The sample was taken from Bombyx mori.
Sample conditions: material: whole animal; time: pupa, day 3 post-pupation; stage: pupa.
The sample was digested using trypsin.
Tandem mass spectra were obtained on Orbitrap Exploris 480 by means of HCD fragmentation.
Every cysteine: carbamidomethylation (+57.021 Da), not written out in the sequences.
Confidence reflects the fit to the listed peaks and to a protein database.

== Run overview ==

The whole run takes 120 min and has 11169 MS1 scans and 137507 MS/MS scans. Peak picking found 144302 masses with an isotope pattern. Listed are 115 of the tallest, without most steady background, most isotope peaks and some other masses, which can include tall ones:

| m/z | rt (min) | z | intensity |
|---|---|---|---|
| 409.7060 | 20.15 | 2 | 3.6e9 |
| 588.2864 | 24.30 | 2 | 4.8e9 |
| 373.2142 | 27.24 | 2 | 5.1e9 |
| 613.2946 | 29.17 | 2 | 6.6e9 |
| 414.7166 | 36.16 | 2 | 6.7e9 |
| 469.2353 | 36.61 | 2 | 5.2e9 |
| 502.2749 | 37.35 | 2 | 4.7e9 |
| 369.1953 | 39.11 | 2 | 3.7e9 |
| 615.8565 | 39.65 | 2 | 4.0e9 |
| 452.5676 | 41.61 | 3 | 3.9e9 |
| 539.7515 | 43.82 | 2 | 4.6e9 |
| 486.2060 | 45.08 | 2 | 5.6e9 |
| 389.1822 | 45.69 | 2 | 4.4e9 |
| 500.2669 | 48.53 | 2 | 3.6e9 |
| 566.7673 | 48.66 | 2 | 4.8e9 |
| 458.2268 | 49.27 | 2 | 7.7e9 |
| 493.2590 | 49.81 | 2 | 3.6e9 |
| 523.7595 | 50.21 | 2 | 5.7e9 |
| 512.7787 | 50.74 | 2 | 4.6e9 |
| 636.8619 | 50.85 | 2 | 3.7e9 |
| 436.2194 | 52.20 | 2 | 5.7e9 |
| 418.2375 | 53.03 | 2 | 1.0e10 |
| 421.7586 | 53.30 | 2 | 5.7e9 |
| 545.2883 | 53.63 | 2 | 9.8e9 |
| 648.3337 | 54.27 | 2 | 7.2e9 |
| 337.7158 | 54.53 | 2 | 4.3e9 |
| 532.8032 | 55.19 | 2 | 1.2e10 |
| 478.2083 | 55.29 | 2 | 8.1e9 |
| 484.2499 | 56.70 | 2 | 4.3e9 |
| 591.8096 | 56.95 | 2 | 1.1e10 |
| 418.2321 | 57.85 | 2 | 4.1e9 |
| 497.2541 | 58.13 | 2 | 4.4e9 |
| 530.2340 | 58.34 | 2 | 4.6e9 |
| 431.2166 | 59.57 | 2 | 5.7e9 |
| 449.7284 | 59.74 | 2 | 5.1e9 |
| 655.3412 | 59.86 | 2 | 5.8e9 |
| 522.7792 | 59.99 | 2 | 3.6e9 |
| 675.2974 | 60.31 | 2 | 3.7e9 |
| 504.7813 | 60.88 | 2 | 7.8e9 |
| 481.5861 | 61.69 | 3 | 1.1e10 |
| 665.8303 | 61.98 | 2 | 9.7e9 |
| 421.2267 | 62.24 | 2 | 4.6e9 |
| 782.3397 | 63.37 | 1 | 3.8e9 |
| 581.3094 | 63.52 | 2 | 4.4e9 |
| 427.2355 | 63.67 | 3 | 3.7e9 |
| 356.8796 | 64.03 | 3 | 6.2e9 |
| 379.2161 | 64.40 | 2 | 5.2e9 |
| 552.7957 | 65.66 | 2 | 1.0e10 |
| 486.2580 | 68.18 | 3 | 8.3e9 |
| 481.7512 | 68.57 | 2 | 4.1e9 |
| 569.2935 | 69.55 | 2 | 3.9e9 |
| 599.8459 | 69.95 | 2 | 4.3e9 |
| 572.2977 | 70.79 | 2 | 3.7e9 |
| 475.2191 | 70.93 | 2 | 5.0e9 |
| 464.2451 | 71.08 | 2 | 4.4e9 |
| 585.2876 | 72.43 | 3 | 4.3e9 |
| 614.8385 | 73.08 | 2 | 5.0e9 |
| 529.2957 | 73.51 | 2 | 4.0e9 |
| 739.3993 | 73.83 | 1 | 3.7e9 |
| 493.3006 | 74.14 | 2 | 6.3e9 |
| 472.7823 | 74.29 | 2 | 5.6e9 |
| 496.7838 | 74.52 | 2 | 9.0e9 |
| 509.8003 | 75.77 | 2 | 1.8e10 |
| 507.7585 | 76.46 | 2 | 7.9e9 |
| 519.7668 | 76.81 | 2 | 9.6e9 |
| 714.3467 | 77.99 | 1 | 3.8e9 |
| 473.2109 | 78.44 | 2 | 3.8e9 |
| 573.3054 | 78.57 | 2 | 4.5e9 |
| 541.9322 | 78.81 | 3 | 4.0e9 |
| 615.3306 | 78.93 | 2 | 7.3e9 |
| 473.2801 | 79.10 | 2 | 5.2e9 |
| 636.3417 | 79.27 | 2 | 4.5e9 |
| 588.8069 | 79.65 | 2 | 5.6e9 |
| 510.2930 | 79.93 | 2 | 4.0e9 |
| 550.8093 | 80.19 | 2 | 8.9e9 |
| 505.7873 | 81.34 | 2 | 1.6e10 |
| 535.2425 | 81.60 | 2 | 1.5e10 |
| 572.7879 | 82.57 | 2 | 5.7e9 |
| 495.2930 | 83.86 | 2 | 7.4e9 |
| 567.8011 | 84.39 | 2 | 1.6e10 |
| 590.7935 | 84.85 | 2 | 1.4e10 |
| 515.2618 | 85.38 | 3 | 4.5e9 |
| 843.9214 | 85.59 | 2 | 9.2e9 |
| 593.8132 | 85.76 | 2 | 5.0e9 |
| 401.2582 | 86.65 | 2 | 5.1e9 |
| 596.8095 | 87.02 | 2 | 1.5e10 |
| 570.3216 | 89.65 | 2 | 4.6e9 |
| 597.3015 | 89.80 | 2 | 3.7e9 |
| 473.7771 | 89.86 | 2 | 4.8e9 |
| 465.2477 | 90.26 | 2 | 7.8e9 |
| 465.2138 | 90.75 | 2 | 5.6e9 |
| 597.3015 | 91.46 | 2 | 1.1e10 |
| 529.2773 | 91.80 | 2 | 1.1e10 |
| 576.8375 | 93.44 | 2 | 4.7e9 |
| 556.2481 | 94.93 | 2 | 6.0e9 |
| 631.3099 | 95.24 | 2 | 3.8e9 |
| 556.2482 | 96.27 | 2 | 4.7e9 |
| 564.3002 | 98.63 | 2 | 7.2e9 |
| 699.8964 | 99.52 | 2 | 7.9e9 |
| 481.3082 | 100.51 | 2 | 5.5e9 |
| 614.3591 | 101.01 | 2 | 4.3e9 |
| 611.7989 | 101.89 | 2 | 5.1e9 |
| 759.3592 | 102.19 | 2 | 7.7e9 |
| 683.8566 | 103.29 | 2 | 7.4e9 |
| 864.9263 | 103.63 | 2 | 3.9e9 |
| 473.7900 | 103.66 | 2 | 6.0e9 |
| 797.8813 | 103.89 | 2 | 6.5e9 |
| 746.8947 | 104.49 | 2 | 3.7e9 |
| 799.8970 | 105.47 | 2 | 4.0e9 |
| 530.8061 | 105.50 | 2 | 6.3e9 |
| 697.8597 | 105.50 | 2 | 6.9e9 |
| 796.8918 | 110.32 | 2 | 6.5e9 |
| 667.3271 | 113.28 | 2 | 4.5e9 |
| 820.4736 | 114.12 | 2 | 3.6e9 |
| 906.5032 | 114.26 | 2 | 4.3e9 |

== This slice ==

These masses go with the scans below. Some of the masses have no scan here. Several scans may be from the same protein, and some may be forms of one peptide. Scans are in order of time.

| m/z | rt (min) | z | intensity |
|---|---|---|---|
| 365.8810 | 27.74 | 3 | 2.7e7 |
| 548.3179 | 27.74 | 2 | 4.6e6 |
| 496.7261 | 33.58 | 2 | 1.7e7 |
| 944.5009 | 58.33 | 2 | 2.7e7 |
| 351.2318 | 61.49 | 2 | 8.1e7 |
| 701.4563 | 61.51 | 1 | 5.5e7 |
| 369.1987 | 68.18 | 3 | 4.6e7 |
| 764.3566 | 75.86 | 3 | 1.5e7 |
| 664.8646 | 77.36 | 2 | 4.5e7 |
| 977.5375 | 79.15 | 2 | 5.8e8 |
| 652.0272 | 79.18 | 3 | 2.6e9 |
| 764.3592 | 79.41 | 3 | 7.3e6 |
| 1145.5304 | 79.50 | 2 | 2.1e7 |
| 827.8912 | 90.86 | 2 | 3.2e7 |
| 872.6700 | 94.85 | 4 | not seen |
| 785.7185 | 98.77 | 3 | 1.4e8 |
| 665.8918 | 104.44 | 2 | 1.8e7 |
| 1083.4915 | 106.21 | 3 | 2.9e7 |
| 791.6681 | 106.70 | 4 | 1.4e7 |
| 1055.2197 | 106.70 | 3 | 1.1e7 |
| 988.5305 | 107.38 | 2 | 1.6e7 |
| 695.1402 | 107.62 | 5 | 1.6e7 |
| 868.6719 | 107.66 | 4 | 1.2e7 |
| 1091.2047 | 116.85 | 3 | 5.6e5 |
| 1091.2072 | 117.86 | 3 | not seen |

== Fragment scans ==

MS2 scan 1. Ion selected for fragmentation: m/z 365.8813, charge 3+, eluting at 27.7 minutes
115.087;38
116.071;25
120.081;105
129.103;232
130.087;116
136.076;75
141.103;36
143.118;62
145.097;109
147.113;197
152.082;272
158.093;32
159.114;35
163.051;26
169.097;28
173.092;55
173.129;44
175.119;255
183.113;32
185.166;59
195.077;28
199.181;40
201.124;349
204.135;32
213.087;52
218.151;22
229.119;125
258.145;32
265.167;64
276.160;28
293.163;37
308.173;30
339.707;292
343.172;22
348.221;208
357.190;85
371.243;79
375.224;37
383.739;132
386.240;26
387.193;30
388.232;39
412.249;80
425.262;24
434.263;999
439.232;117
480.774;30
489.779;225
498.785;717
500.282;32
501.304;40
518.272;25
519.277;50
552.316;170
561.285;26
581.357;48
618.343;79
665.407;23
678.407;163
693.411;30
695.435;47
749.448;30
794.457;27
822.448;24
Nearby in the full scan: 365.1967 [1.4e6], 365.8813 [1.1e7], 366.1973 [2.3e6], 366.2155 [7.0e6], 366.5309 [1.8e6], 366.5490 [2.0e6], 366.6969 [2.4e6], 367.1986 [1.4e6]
Assigned peaks: 175.119 -> y1, 371.243 -> y3, 695.435 -> y6, 348.221 -> y6^2, 383.739 -> y7^2, 434.263 -> y8^2, 498.785 -> y9^2, 229.119 -> b2, 822.448 -> b8, 158.093 -> y1-NH3, 581.357 -> y5-NH3, 678.407 -> y6-NH3, 339.707 -> y6-NH3^2, 749.448 -> y7-NH3, 375.224 -> y7-NH3^2, 425.262 -> y8-H2O^2, 489.779 -> y9-H2O^2, 201.124 -> a2, 794.457 -> a8, 141.103 -> int(AP-CO), 145.097 -> int(TA-CO), 169.097 -> int(AP), 173.092 -> int(TA)
Match: VETAPARPVR
Confidence: 99%
From: Signal transducing adapter molecule 1 (A0A8R2QUP1)

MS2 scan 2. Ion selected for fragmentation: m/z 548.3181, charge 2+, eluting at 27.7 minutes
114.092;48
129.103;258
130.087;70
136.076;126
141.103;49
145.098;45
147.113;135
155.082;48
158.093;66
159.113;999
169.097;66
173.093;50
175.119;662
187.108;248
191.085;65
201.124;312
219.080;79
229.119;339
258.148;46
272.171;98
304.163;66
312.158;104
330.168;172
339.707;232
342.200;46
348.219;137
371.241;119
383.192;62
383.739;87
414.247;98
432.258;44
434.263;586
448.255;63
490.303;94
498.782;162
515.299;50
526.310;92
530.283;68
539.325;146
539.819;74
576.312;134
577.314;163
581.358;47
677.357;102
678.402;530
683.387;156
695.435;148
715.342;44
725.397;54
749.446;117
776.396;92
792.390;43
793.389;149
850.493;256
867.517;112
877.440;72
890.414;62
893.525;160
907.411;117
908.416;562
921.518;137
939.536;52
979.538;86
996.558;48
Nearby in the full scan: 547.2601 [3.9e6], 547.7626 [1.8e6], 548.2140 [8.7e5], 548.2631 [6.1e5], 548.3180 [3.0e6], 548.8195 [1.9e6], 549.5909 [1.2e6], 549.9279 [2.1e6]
Same neutral mass as scan 1, at another charge and at about the same time. Recurring here: that scan's b2, y1, y3, y6, y6^2, y7^2, y8^2 and y9^2.
Assigned peaks: 175.119 -> y1, 371.241 -> y3, 695.435 -> y6, 348.219 -> y6^2, 383.739 -> y7^2, 867.517 -> y8, 434.263 -> y8^2, 996.558 -> y9, 498.782 -> y9^2, 229.119 -> b2, 330.168 -> b3, 725.397 -> b7, 921.518 -> b9, 158.093 -> y1-NH3, 581.358 -> y5-NH3, 678.402 -> y6-NH3, 339.707 -> y6-NH3^2, 749.446 -> y7-NH3, 850.493 -> y8-NH3, 979.538 -> y9-NH3, 312.158 -> b3-H2O, 383.192 -> b4-H2O, 201.124 -> a2, 893.525 -> a9, 141.103 -> int(AP-CO), 145.098 -> int(TA-CO), 155.082 -> int(TA-H2O), 169.097 -> int(AP), 173.093 -> int(TA)
Match: VETAPARPVR
Confidence: 99%
From: Signal transducing adapter molecule 1 (A0A8R2QUP1)
Looks chimeric with: SVDDTGASVSR (2+), giving 187.108 -> b2, 448.255 -> y4, 576.312 -> y6, 677.357 -> y7, 792.390 -> y8, 907.411 -> y9

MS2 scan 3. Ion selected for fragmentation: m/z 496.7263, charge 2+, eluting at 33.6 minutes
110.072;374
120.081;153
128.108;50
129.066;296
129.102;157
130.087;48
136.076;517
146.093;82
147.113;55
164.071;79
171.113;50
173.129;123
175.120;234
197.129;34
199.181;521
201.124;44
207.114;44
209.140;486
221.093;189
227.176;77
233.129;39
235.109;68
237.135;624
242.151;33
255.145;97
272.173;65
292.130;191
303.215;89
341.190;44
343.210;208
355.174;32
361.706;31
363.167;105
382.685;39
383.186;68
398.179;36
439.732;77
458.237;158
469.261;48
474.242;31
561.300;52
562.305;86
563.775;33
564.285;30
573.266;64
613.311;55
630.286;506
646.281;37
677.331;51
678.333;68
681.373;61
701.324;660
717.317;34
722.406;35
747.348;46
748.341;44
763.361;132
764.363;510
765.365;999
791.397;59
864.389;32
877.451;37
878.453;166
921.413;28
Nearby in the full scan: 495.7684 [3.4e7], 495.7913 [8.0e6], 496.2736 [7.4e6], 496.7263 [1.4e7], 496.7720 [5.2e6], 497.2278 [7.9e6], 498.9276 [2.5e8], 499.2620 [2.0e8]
Assigned peaks: 175.120 -> y1, 272.173 -> y2, 646.281 -> y6, 717.317 -> y7, 864.389 -> y8, 921.413 -> y9, 129.066 -> b2, 255.145 -> y2-NH3, 120.081 -> immonium F
Match: AGFAGDDSPR
Confidence: 90%
From: a variant or close relative of Actin, muscle-type A1 (P07836)

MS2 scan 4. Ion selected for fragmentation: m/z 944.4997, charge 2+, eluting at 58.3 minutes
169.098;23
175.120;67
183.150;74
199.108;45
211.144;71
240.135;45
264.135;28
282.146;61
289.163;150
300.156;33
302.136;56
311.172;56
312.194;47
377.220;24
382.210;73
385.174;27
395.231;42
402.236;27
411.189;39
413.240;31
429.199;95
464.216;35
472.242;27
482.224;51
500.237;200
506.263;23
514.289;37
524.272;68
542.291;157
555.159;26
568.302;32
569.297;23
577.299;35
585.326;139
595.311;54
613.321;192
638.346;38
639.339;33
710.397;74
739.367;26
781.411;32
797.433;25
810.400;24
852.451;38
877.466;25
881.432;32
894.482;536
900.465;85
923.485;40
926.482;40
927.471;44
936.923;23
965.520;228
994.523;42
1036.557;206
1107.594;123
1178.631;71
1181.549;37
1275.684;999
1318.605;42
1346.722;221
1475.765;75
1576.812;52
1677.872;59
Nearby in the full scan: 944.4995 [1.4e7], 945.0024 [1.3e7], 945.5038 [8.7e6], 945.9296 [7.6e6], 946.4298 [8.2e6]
Assigned peaks: 175.120 -> y1, 710.397 -> y7, 797.433 -> y8, 894.482 -> y9, 965.520 -> y10, 1036.557 -> y11, 1107.594 -> y12, 1178.631 -> y13, 1275.684 -> y14, 638.346 -> y14^2, 1346.722 -> y15, 1475.765 -> y16, 1576.812 -> y17, 1677.872 -> y18, 211.144 -> b2, 312.194 -> b3, 413.240 -> b4, 613.321 -> b6, 781.411 -> b8, 852.451 -> b9, 923.485 -> b10, 994.523 -> b11, 395.231 -> b4-H2O, 524.272 -> b5-H2O, 595.311 -> b6-H2O, 183.150 -> a2, 585.326 -> a6, 169.098 -> int(AP), 199.108 -> int(PT), 240.135 -> int(APA), 264.135 -> int(PSP-H2O), 282.146 -> int(PSP), 300.156 -> int(PTT), 302.136 -> int(TEA), 311.172 -> int(APAA), 382.210 -> int(PAAAA), 429.199 -> int(PTTE), 500.237 -> int(PTTEA)
Match: LPTTEAPAAAAPSPAPAAQR
Confidence: 99%
From: Signal transducing adapter molecule 1 (A0A8R2QUP1)

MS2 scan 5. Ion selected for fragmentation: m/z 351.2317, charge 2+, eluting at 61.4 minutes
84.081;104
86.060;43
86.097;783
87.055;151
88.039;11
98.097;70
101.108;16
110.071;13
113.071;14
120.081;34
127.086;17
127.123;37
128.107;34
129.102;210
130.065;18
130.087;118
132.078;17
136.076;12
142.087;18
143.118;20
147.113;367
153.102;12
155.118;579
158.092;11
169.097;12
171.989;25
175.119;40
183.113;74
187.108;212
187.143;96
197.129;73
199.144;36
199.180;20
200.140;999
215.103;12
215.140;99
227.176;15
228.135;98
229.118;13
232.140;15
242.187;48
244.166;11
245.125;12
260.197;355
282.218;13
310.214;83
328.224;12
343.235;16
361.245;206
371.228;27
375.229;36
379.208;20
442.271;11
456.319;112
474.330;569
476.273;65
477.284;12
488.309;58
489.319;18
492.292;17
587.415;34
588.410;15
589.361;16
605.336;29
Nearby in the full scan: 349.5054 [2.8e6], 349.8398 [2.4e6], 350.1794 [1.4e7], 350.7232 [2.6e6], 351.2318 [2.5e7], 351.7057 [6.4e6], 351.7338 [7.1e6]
Assigned peaks: 147.113 -> y1, 260.197 -> y2, 361.245 -> y3, 474.330 -> y4, 587.415 -> y5, 228.135 -> b3, 442.271 -> b5, 129.102 -> y1-H2O, 130.087 -> y1-NH3, 242.187 -> y2-H2O, 343.235 -> y3-H2O, 456.319 -> y4-H2O, 87.055 -> a2, 200.140 -> a3, 187.143 -> int(LT-CO), 197.129 -> int(LT-H2O), 199.180 -> int(IL-CO), 215.140 -> int(LT), 227.176 -> int(IL), 310.214 -> int(ILT-H2O), 328.224 -> int(ILT), 84.081 -> immonium K-NH3, 86.097 -> immonium L/I, 101.108 -> immonium K
Match: GGILTLK
Confidence: 85%
Other possibilities: none of these - 15%
From: a variant or close relative of Actin, muscle-type A1 (P07836)

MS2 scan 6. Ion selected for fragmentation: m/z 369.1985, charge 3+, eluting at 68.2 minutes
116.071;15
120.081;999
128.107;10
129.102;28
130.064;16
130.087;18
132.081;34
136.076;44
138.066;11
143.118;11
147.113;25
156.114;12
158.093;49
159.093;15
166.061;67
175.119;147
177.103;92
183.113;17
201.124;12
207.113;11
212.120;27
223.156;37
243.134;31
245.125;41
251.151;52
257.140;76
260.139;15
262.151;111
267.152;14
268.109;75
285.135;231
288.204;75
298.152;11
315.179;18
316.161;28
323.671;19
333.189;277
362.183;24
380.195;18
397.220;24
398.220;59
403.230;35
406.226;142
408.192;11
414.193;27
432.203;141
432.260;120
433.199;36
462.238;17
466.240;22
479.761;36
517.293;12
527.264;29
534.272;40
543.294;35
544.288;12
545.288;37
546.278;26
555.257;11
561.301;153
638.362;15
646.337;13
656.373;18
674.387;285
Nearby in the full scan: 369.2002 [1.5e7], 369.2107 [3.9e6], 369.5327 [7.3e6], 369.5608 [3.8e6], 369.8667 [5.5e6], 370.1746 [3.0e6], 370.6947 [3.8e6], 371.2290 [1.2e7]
Assigned peaks: 175.119 -> y1, 262.151 -> y2, 333.189 -> y3, 432.260 -> y4, 561.301 -> y5, 674.387 -> y6, 406.226 -> y7^2, 479.761 -> y8^2, 432.203 -> b3, 545.288 -> b4, 466.240 -> b8^2, 158.093 -> y1-NH3, 245.125 -> y2-NH3, 315.179 -> y3-H2O, 316.161 -> y3-NH3, 543.294 -> y5-H2O, 656.373 -> y6-H2O, 397.220 -> y7-H2O^2, 414.193 -> b3-H2O, 267.152 -> a2, 517.293 -> a4, 223.156 -> int(HL-CO), 243.134 -> int(LE), 251.151 -> int(HL), 257.140 -> int(FH-CO), 285.135 -> int(FH), 362.183 -> int(HLE-H2O), 380.195 -> int(HLE), 398.220 -> int(FHL), 527.264 -> int(FHLE), 120.081 -> immonium F
Match: FFHLEVASR
Confidence: 99%
From: Signal transducing adapter molecule 1 (A0A8R2QUP1)

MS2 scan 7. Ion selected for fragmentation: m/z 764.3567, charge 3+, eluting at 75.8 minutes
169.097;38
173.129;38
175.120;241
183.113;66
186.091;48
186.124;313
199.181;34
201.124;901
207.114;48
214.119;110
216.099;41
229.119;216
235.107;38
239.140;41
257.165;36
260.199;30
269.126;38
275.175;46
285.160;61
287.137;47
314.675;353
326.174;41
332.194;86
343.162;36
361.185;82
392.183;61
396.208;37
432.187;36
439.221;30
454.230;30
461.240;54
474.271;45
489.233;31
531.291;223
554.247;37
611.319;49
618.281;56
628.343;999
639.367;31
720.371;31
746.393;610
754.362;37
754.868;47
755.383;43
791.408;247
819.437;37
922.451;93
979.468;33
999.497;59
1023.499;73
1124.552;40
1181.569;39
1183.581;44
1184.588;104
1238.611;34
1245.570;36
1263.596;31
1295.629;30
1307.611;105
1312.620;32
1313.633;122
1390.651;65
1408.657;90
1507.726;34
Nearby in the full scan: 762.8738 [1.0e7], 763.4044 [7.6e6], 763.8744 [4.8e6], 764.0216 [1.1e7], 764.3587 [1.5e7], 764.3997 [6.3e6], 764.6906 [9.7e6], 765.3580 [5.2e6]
Assigned peaks: 175.120 -> y1, 361.185 -> y3, 474.271 -> y4, 531.291 -> y5, 628.343 -> y6, 314.675 -> y6^2, 791.408 -> y7, 396.208 -> y7^2, 229.119 -> b2, 392.183 -> b3, 611.319 -> y6-NH3, 201.124 -> a2, 207.114 -> int(YA-CO), 235.107 -> int(YA), 454.230 -> int(PGIAD)
Match: DLYAN(+0.98)TVLSGDTTM(+15.99)YPGIADR with an M+1 precursor
Confidence: 90%
From: a variant or close relative of Actin, muscle-type A1 (P07836)

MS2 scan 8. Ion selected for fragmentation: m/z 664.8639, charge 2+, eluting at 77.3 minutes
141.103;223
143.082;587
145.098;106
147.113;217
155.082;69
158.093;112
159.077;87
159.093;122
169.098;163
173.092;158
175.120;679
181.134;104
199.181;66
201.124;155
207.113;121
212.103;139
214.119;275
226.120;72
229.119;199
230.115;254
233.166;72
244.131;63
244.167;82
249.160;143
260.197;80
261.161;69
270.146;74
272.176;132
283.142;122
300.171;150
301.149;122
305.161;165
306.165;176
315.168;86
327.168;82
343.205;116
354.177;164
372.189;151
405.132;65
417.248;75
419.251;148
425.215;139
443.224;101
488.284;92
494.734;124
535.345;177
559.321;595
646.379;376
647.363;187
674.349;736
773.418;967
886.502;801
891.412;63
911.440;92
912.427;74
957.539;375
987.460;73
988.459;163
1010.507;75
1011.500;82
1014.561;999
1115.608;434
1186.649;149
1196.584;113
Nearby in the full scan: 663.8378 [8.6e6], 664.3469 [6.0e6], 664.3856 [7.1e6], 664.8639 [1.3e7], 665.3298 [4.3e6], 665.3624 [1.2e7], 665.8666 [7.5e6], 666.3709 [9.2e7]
Assigned peaks: 175.120 -> y1, 417.248 -> y3, 488.284 -> y4, 559.321 -> y5, 674.349 -> y6, 773.418 -> y7, 886.502 -> y8, 957.539 -> y9, 1014.561 -> y10, 1115.608 -> y11, 1186.649 -> y12, 143.082 -> b2, 214.119 -> b3, 315.168 -> b4, 372.189 -> b5, 443.224 -> b6, 158.093 -> y1-NH3, 354.177 -> b5-H2O, 425.215 -> b6-H2O, 145.098 -> int(AT-CO), 155.082 -> int(AT-H2O), 159.077 -> int(TG), 173.092 -> int(AT), 212.103 -> int(ATG-H2O), 226.120 -> int(AAT-H2O), 230.115 -> int(ATG), 244.131 -> int(AAT), 301.149 -> int(AATG)
Match: AAATGALVDAALER
Confidence: 99%
From: Signal transducing adapter molecule 1 (A0A8R2QUP1)

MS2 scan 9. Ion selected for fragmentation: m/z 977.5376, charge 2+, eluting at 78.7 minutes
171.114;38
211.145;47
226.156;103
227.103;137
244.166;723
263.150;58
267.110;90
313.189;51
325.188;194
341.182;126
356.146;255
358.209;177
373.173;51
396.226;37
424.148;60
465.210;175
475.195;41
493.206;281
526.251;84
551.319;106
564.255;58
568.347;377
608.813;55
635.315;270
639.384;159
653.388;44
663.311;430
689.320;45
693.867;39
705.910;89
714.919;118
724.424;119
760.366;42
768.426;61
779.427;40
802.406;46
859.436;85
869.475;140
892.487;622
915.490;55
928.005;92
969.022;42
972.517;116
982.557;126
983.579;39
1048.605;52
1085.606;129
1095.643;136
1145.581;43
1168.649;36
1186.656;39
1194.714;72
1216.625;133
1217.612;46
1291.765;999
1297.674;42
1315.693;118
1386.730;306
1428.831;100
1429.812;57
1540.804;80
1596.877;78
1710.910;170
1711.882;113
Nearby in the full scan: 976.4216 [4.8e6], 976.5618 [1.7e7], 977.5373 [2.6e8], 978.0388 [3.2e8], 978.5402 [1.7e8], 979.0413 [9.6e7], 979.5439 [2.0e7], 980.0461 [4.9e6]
Assigned peaks: 244.166 -> y2, 358.209 -> y3, 568.347 -> y5, 639.384 -> y6, 768.426 -> y7, 869.475 -> y8, 982.557 -> y9, 1095.643 -> y10, 1194.714 -> y11, 1291.765 -> y12, 1428.831 -> y13, 714.919 -> y13^2, 892.487 -> y16^2, 928.005 -> y17^2, 171.114 -> b2, 526.251 -> b5, 663.311 -> b6, 760.366 -> b7, 859.436 -> b8, 972.517 -> b9, 1085.606 -> b10, 1186.656 -> b11, 1315.693 -> b12, 1386.730 -> b13, 693.867 -> b13^2, 1596.877 -> b15, 1710.910 -> b16, 226.156 -> y2-H2O, 341.182 -> y3-NH3, 551.319 -> y5-NH3, 705.910 -> y13-H2O^2, 1168.649 -> b11-H2O, 1297.674 -> b12-H2O, 635.315 -> a6, 969.022 -> prec-NH3^2, 211.145 -> int(PL), 227.103 -> int(PE), 267.110 -> int(EH), 325.188 -> int(PLN), 356.146 -> int(PEE), 396.226 -> int(APLN), 493.206 -> int(PEEH), 653.388 -> int(PVLLTE)
Match: VAPEEHPVLLTEAPLNPK
Confidence: 99%
From: Actin, muscle-type A1 (P07836) (or a close relative)

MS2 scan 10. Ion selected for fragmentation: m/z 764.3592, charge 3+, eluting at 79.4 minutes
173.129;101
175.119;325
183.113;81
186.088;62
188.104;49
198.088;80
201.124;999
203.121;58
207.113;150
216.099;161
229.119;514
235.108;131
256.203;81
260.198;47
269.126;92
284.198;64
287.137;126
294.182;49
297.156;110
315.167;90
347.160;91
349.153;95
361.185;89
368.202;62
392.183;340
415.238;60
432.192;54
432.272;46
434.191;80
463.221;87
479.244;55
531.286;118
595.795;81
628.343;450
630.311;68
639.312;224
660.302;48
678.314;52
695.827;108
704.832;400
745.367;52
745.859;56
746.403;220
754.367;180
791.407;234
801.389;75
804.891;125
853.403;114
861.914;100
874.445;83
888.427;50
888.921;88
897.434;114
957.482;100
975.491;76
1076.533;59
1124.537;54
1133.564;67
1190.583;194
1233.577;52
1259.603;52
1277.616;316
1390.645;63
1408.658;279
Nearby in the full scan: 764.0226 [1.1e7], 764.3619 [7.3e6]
Assigned peaks: 175.119 -> y1, 361.185 -> y3, 531.286 -> y5, 628.343 -> y6, 791.407 -> y7, 229.119 -> b2, 392.183 -> b3, 463.221 -> b4, 678.314 -> b6, 874.445 -> y8-CH4SO, 975.491 -> y9-CH4SO, 660.302 -> b6-H2O, 1233.577 -> b12-NH3, 201.124 -> a2, 269.126 -> int(ANT-H2O), 287.137 -> int(ANT), 297.156 -> int(NTV-H2O), 315.167 -> int(NTV), 349.153 -> int(YAN)
Match: DLYANTVLSGDTTM(+15.99)YPGIADR with an M+2 precursor
Confidence: 80%
Other possibilities: DLYAN(+0.98)TVLSGDTTM(+15.99)YPGIADR with an M+1 precursor - 10%
Deamidation and a 13C precursor both add about 1 Da.
From: a variant or close relative of Actin, muscle-type A1 (P07836)

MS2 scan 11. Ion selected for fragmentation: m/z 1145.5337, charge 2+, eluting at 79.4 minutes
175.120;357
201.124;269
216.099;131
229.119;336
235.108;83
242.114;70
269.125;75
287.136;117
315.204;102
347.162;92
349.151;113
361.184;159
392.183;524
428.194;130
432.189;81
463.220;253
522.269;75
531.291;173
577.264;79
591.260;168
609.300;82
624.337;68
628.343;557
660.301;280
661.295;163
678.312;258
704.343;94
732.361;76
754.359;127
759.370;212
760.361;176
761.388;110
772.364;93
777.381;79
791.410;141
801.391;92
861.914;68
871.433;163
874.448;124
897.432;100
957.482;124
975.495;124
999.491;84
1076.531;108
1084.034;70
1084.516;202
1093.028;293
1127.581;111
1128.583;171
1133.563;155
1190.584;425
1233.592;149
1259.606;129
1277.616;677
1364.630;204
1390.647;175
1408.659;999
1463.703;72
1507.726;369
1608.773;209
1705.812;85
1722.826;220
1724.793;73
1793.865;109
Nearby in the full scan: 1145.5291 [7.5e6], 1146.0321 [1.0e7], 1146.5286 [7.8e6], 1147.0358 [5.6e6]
Assigned peaks: 175.120 -> y1, 361.184 -> y3, 531.291 -> y5, 628.343 -> y6, 791.410 -> y7, 229.119 -> b2, 392.183 -> b3, 463.220 -> b4, 577.264 -> b5, 678.312 -> b6, 777.381 -> b7, 874.448 -> y8-CH4SO, 975.495 -> y9-CH4SO, 660.301 -> b6-H2O, 759.370 -> b7-H2O, 760.361 -> b7-NH3, 201.124 -> a2, 269.125 -> int(ANT-H2O), 287.136 -> int(ANT), 349.151 -> int(YAN)
Match: DLYANTVLSGDTTM(+15.99)YPGIADR with an M+1 precursor
Confidence: 90%
From: a variant or close relative of Actin, muscle-type A1 (P07836)

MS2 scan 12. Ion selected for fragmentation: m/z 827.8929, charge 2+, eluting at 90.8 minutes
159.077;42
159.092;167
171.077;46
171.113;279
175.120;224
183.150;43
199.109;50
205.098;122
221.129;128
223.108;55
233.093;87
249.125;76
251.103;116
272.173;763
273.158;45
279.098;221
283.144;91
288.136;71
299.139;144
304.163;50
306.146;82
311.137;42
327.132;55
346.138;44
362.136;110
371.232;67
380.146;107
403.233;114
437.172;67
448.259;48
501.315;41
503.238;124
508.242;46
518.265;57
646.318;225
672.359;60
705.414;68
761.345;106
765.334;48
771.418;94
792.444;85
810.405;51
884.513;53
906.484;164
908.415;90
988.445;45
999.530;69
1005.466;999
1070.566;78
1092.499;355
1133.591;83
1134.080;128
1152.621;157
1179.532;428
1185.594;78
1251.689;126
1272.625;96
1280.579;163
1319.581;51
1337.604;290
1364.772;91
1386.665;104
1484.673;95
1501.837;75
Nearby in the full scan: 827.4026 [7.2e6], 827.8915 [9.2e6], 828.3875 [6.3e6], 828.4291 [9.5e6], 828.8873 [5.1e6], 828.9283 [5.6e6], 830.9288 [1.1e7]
Assigned peaks: 175.120 -> y1, 304.163 -> y2, 403.233 -> y3, 646.318 -> y5, 761.345 -> y6, 908.415 -> y7, 1005.466 -> y8, 503.238 -> y8^2, 1092.499 -> y9, 1179.532 -> y10, 1280.579 -> y11, 1337.604 -> y12, 1484.673 -> y13, 171.113 -> b2, 988.445 -> y8-NH3, 1319.581 -> y12-H2O, 159.077 -> int(GT), 205.098 -> int(FG), 288.136 -> int(FGT-H2O), 306.146 -> int(FGT)
Match: GIFGTSSPFDQDVER
Confidence: 99%
From: Signal transducing adapter molecule 1 (A0A8R2QUP1)
Looks chimeric with: YDTFYYSTPTWENHHLVFVNSGFTKPR (4+), giving 272.173 -> y2, 279.098 -> b2, 380.146 -> b3, 501.315 -> y4, 792.444 -> y7, 906.484 -> y8, 1152.621 -> y10, 1251.689 -> y11, 1364.772 -> y12, 1501.837 -> y13

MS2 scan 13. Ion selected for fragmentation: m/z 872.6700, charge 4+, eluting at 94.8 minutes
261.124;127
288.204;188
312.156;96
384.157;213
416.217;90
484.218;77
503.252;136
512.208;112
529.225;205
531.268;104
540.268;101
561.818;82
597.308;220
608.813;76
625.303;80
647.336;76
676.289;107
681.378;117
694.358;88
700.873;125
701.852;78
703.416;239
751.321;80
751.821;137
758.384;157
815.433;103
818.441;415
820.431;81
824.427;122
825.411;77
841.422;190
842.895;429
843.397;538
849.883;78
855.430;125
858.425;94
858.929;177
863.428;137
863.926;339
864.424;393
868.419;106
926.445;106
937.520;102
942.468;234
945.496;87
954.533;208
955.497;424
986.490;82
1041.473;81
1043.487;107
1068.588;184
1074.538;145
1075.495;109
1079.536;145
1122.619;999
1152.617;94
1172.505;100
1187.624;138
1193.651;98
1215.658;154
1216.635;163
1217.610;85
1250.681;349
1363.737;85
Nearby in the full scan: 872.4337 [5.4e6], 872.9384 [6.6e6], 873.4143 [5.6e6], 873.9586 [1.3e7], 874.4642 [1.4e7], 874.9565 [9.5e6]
Assigned peaks: 288.204 -> y2, 694.358 -> y5, 841.422 -> y6, 942.468 -> y7, 1079.536 -> y8, 540.268 -> y8^2, 758.384 -> y11^2, 261.124 -> b2, 503.252 -> b4, 1043.487 -> b17^2, 531.268 -> y8-H2O^2, 868.419 -> prec-NH3^4
Match: YPIEHGIVTNWDDM(+15.99)ERIWHHTFYNELR
Confidence: 90%
From: a variant or close relative of Actin, muscle-type A1 (P07836)

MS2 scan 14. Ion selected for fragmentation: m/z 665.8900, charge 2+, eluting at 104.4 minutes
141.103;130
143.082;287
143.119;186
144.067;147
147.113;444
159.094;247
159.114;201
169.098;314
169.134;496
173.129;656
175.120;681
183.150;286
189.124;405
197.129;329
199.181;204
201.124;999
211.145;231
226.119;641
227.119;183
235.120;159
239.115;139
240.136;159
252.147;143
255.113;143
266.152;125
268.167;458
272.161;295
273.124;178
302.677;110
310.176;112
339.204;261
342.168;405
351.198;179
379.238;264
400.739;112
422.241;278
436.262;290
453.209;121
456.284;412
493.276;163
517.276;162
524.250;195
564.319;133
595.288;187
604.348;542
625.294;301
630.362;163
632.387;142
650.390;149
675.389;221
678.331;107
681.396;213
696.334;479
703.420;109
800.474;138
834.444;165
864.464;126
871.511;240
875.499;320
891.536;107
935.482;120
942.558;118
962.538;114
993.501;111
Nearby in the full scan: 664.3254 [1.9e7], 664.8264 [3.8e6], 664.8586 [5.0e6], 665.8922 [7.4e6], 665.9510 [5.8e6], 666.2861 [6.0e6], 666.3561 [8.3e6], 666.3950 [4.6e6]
Assigned peaks: nothing assigned
Match: unidentified

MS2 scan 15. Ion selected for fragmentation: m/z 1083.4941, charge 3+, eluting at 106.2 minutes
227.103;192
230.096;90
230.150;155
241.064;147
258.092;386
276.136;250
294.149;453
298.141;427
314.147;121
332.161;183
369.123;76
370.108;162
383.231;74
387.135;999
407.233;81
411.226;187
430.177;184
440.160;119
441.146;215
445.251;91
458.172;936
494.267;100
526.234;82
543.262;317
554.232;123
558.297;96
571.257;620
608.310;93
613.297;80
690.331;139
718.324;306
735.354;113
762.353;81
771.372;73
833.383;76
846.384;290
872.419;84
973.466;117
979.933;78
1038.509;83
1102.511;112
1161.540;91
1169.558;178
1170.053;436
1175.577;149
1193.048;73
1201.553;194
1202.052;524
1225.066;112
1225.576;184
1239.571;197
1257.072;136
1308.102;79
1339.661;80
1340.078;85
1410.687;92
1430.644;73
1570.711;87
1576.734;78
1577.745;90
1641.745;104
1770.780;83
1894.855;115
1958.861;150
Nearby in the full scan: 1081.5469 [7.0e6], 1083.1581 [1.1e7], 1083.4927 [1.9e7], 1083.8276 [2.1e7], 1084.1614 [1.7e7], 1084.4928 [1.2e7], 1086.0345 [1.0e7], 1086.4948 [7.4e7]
Assigned peaks: 294.149 -> y2, 407.233 -> y3, 494.267 -> y4, 608.310 -> y5, 771.372 -> y6, 872.419 -> y7, 973.466 -> y8, 1102.511 -> y9, 1239.571 -> y10, 1201.553 -> y21^2, 258.092 -> b2, 387.135 -> b3, 458.172 -> b4, 571.257 -> b5, 718.324 -> b6, 846.384 -> b7, 230.150 -> y2-CH4SO, 1038.509 -> y9-CH4SO, 1175.577 -> y10-CH4SO, 1257.072 -> y22-NH3^2, 369.123 -> b3-H2O, 440.160 -> b4-H2O, 230.096 -> a2, 430.177 -> a4, 543.262 -> a5, 690.331 -> a6, 227.103 -> int(PE), 276.136 -> int(FQ), 298.141 -> int(PEA), 332.161 -> int(PSF), 411.226 -> int(PEAL), 558.297 -> int(PEALF), 1202.052 -> y21^2+i
Match: CPEALFQPSFLGMEACGIHETTYNSIM(+15.99)K with an M+1 precursor
Confidence: 90%
From: Actin, cytoplasmic A4 (A4, P84183)

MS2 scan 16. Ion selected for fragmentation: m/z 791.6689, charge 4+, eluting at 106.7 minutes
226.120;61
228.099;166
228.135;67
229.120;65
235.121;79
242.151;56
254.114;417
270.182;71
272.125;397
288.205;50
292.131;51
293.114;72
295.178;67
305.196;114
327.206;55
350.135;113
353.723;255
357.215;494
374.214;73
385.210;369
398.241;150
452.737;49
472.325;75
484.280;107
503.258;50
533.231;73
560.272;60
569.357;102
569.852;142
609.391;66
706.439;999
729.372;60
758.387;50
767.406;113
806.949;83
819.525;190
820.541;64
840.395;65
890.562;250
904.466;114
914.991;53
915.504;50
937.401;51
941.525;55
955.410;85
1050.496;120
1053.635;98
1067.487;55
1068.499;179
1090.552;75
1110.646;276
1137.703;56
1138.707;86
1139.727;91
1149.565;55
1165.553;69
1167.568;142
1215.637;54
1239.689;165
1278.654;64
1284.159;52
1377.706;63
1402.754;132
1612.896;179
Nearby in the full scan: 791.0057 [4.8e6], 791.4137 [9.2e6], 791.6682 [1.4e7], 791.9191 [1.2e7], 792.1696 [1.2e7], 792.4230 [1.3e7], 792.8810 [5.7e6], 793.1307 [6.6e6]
Assigned peaks: 288.205 -> y2, 472.325 -> y4, 609.391 -> y5, 305.196 -> y5^2, 706.439 -> y6, 353.723 -> y6^2, 819.525 -> y7, 890.562 -> y8, 1053.635 -> y9, 1110.646 -> y10, 1239.689 -> y11, 1402.754 -> y12, 1612.896 -> y14, 806.949 -> y14^2, 1284.159 -> y24^2, 767.406 -> b16-H2O^2, 270.182 -> int(GIV), 272.125 -> int(DGV), 292.131 -> int(GYA), 350.135 -> int(YEG), 560.272 -> int(PIYEG)
Match: TIGIVLDSGDGVSHTVPIYEGYALPHAILR
Confidence: 90%
From: a variant or close relative of Actin, muscle-type A1 (P07836)

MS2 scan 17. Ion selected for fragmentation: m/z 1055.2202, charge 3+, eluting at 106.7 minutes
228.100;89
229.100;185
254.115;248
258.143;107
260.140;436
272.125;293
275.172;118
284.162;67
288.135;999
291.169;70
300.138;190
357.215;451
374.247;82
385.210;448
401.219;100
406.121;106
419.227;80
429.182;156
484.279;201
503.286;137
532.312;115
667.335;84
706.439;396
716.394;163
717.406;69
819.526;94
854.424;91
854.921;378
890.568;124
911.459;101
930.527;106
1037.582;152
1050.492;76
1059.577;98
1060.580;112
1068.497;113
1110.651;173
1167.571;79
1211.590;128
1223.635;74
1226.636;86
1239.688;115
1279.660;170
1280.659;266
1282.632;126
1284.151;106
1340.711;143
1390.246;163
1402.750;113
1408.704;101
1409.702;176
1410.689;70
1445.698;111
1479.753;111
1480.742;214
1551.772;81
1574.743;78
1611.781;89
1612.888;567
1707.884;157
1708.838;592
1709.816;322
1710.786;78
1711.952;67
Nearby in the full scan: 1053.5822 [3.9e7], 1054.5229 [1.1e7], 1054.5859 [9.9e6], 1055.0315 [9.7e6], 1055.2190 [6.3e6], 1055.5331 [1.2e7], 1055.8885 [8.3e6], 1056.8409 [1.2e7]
Same neutral mass as scan 16, in a different charge state and at about the same time. Recurring here: scan 16's y6, y7, y8, y10, y11, y12, y14 and y24^2.
Assigned peaks: 706.439 -> y6, 819.526 -> y7, 890.568 -> y8, 1110.651 -> y10, 1239.688 -> y11, 1402.750 -> y12, 1612.888 -> y14, 1711.952 -> y15, 1226.636 -> y23^2, 1284.151 -> y24^2, 1340.711 -> y25^2, 1390.246 -> y26^2, 1551.772 -> b16, 1059.577 -> y19-H2O^2, 667.335 -> b14-H2O^2, 272.125 -> int(DGV)
Match: TIGIVLDSGDGVSHTVPIYEGYALPHAILR
Confidence: 90%
From: a variant or close relative of Actin, muscle-type A1 (P07836)

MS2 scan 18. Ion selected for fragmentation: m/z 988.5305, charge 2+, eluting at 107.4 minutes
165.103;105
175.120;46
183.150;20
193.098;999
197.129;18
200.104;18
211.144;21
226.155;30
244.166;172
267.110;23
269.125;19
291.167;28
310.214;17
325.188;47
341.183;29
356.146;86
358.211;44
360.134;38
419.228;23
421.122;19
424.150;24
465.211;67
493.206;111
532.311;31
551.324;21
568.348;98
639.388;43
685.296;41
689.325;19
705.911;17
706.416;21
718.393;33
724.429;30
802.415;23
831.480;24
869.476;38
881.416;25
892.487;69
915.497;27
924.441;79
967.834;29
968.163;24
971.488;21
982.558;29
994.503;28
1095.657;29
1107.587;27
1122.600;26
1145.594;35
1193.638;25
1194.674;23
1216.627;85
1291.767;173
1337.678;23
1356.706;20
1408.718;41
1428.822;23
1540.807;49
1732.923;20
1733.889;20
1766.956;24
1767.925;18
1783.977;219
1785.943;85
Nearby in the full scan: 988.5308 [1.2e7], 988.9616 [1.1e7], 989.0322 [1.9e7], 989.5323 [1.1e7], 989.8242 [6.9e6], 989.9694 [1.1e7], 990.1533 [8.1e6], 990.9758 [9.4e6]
Assigned peaks: nothing assigned
Match: no reliable match

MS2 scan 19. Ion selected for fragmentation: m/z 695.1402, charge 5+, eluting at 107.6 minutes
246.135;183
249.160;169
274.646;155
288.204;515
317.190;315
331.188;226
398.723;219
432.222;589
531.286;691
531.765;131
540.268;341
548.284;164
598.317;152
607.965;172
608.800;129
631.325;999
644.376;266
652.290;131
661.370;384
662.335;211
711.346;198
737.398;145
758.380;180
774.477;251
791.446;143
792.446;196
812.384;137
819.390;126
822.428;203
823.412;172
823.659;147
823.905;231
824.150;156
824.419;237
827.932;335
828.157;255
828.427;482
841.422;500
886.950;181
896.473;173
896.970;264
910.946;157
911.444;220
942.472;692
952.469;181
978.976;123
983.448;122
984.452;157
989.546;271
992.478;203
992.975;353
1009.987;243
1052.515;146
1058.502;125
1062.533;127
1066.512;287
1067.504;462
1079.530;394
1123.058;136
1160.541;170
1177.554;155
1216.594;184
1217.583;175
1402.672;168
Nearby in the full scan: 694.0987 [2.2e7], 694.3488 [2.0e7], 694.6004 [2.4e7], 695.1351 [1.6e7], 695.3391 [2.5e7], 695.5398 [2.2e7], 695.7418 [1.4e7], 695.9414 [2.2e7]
Against scan 13, this peptide measures about 15.99 Da lighter. Recurring here: scan 13's y2, y6, y7, y8, y8^2 and y11^2.
Assigned peaks: 288.204 -> y2, 531.286 -> y4, 841.422 -> y6, 942.472 -> y7, 1079.530 -> y8, 540.268 -> y8^2, 1216.594 -> y9, 608.800 -> y9^2, 1402.672 -> y10, 758.380 -> y11^2, 823.412 -> y6-H2O
Match: YPIEHGIVTNWDDMERIWHHTFYNELR
Confidence: 90%
From: a variant or close relative of Actin, muscle-type A1 (P07836)

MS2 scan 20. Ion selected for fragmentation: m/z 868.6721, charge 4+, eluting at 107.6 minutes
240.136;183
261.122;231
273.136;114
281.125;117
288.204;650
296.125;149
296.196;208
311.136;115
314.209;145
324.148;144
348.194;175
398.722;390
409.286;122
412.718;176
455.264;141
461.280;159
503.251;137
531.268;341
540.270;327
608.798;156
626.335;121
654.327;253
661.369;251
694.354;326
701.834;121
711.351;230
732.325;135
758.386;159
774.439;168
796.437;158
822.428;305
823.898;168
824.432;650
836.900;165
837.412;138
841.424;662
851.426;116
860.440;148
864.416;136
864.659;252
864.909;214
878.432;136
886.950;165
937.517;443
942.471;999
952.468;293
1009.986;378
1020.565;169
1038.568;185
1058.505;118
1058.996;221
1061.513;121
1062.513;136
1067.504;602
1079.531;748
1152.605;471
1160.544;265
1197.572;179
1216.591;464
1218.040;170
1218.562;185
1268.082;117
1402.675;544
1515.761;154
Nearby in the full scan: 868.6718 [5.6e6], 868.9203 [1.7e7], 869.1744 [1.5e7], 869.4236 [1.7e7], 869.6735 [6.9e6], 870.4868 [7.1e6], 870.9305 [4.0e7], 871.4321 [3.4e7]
Same neutral mass as scan 19, at another charge and at about the same time. Shared peaks include scan 19's y6, y7, y8, y8^2, y9, y9^2, y10 and y11^2.
Assigned peaks: 288.204 -> y2, 694.354 -> y5, 841.424 -> y6, 942.471 -> y7, 1079.531 -> y8, 540.270 -> y8^2, 1216.591 -> y9, 608.798 -> y9^2, 1402.675 -> y10, 701.834 -> y10^2, 1515.761 -> y11, 758.386 -> y11^2, 261.122 -> b2, 503.251 -> b4, 1061.513 -> y8-H2O, 1062.513 -> y8-NH3, 531.268 -> y8-H2O^2, 864.416 -> prec-NH3^4, 296.196 -> int(IVT-H2O), 314.209 -> int(IVT), 864.659 -> prec-NH3^4+i, 864.909 -> prec-NH3^4+2i
Match: YPIEHGIVTNWDDMERIWHHTFYNELR
Confidence: 90%
From: a variant or close relative of Actin, muscle-type A1 (P07836)

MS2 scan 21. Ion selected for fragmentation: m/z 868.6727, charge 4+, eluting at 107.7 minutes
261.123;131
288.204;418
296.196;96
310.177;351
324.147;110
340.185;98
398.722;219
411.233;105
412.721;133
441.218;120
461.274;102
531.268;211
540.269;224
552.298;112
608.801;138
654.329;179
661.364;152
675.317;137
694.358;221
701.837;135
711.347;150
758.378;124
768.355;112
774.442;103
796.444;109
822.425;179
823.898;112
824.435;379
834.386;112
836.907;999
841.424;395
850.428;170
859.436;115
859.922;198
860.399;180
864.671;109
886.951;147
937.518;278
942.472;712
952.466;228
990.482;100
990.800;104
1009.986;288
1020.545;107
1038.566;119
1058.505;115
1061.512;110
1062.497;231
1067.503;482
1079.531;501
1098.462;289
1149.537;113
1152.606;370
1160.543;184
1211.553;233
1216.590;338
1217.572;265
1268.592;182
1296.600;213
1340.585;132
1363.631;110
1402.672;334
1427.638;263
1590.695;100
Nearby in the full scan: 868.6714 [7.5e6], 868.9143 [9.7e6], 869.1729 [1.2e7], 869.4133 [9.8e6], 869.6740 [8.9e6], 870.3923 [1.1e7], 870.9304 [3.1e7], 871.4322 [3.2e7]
Same precursor as scan 20 and at about the same time. Shared peaks include that scan's y7, y8, y8^2, y9, y9^2, y10, y10^2 and y11^2.
Assigned peaks: 288.204 -> y2, 694.358 -> y5, 841.424 -> y6, 942.472 -> y7, 1079.531 -> y8, 540.269 -> y8^2, 1216.590 -> y9, 608.801 -> y9^2, 1402.672 -> y10, 701.837 -> y10^2, 758.378 -> y11^2, 990.482 -> y23^3, 261.123 -> b2, 1061.512 -> y8-H2O, 1062.497 -> y8-NH3, 531.268 -> y8-H2O^2, 340.185 -> int(PIE)
Match: YPIEHGIVTNWDDMERIWHHTFYNELR
Confidence: 90%
From: a variant or close relative of Actin, muscle-type A1 (P07836)

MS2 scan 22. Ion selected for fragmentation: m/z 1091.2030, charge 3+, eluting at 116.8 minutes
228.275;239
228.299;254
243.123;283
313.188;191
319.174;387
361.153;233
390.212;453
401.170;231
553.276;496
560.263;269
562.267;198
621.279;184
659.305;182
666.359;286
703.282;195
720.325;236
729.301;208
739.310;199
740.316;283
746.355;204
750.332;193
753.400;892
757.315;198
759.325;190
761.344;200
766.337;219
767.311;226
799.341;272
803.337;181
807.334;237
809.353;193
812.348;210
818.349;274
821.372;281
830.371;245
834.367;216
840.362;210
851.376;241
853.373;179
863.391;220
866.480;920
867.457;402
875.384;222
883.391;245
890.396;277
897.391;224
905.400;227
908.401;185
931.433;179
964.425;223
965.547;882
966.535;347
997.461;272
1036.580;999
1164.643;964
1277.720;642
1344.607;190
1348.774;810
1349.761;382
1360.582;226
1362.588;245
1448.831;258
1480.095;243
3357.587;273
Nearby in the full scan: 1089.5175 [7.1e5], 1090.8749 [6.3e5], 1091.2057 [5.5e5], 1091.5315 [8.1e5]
Assigned peaks: 319.174 -> y3, 390.212 -> y4, 553.276 -> y5, 666.359 -> y6, 753.400 -> y7, 866.480 -> y8, 965.547 -> y9, 1036.580 -> y10, 1164.643 -> y11, 1277.720 -> y12, 1348.774 -> y13, 361.153 -> b3, 621.279 -> b5, 897.391 -> b7, 750.332 -> b6-H2O, 313.188 -> int(AIQ)
Match: MTQIM(+15.99)FETFNSPAM(+15.99)YVAIQAVLSLYASGR
Confidence: 90%
Other possibilities: M(+15.99)TQIMFETFNSPAM(+15.99)YVAIQAVLSLYASGR - 5%
The fragments leave the site open.
From: Actin, muscle-type A1 (P07836)

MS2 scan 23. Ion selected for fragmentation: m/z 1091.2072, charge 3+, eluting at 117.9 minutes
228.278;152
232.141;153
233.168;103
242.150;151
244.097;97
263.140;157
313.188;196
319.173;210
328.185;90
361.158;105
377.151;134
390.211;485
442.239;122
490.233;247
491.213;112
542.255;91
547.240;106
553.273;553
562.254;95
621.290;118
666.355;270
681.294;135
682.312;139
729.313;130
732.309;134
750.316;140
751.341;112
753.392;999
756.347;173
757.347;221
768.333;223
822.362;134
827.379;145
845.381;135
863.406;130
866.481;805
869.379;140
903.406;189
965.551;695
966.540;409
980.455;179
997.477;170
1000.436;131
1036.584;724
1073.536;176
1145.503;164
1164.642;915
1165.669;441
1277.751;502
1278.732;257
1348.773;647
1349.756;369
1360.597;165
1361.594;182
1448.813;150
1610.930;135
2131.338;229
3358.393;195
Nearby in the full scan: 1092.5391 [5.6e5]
The same precursor as scan 22. A modification may sit on another residue here, which would move the fragments between the two sites. Shared peaks include scan 22's y5, y6, y7, y8, y9, y10, y11 and y13.
Assigned peaks: 232.141 -> y2, 319.173 -> y3, 390.211 -> y4, 553.273 -> y5, 666.355 -> y6, 753.392 -> y7, 866.481 -> y8, 965.551 -> y9, 1036.584 -> y10, 1164.642 -> y11, 1348.773 -> y13, 377.151 -> b3, 490.233 -> b4, 768.333 -> b6, 1145.503 -> b9, 242.150 -> int(QI), 263.140 -> int(YV), 313.188 -> int(AIQ)
Match: M(+15.99)TQIMFETFNSPAM(+15.99)YVAIQAVLSLYASGR
Confidence: 85%
Other possibilities: none of these - 15%
From: Actin, muscle-type A1 (P07836)

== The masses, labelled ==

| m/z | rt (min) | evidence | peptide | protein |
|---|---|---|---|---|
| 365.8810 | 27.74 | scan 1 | VETAPARPVR | Signal transducing adapter molecule 1 (A0A8R2QUP1) |
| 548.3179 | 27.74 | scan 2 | VETAPARPVR | Signal transducing adapter molecule 1 (A0A8R2QUP1) |
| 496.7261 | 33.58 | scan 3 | AGFAGDDSPR | a variant or close relative of Actin, muscle-type A1 (P07836) |
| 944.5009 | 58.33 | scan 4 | LPTTEAPAAAAPSPAPAAQR | Signal transducing adapter molecule 1 (A0A8R2QUP1) |
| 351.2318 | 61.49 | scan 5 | GGILTLK | a variant or close relative of Actin, muscle-type A1 (P07836) |
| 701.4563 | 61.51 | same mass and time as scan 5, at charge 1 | GGILTLK | a variant or close relative of Actin, muscle-type A1 (P07836) |
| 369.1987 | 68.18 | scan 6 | FFHLEVASR | Signal transducing adapter molecule 1 (A0A8R2QUP1) |
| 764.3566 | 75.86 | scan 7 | DLYAN(+0.98)TVLSGDTTM(+15.99)YPGIADR with an M+1 precursor | a variant or close relative of Actin, muscle-type A1 (P07836) |
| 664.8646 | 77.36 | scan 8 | AAATGALVDAALER | Signal transducing adapter molecule 1 (A0A8R2QUP1) |
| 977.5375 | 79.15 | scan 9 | VAPEEHPVLLTEAPLNPK | Actin, muscle-type A1 (P07836) (or a close relative) |
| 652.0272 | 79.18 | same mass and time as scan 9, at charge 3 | VAPEEHPVLLTEAPLNPK | Actin, muscle-type A1 (P07836) (or a close relative) |
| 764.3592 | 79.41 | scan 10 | DLYANTVLSGDTTM(+15.99)YPGIADR with an M+2 precursor (uncertain) | a variant or close relative of Actin, muscle-type A1 (P07836) |
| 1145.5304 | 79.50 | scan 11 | DLYANTVLSGDTTM(+15.99)YPGIADR with an M+1 precursor | a variant or close relative of Actin, muscle-type A1 (P07836) |
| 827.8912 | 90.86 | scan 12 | GIFGTSSPFDQDVER | Signal transducing adapter molecule 1 (A0A8R2QUP1) |
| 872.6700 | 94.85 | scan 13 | YPIEHGIVTNWDDM(+15.99)ERIWHHTFYNELR | a variant or close relative of Actin, muscle-type A1 (P07836) |
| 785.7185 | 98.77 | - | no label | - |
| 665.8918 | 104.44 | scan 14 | no label | - |
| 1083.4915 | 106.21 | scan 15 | CPEALFQPSFLGMEACGIHETTYNSIM(+15.99)K with an M+1 precursor | A4 |
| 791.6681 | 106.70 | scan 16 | TIGIVLDSGDGVSHTVPIYEGYALPHAILR | a variant or close relative of Actin, muscle-type A1 (P07836) |
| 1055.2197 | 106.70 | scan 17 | TIGIVLDSGDGVSHTVPIYEGYALPHAILR | a variant or close relative of Actin, muscle-type A1 (P07836) |
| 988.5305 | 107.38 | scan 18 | no label | - |
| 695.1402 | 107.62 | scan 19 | YPIEHGIVTNWDDMERIWHHTFYNELR | a variant or close relative of Actin, muscle-type A1 (P07836) |
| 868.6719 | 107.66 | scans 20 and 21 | YPIEHGIVTNWDDMERIWHHTFYNELR | a variant or close relative of Actin, muscle-type A1 (P07836) |
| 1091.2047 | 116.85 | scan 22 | MTQIM(+15.99)FETFNSPAM(+15.99)YVAIQAVLSLYASGR (site uncertain) | Actin, muscle-type A1 (P07836) |
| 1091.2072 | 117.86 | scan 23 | M(+15.99)TQIMFETFNSPAM(+15.99)YVAIQAVLSLYASGR | Actin, muscle-type A1 (P07836) |

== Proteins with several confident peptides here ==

- Scans 1, 2, 4, 6, 8 and 12: 5 peptides of Signal transducing adapter molecule 1 (A0A8R2QUP1). These scans cover residues 2-16, 80-88, 137-156, 194-203 and 318-331 of its 381 residues.
- Scans 3, 5, 7, 9, 10, 11, 13, 16, 17, 19, 20, 21, 22 and 23: 7 peptides of Actin, muscle-type A1 (P07836) or of its close relatives.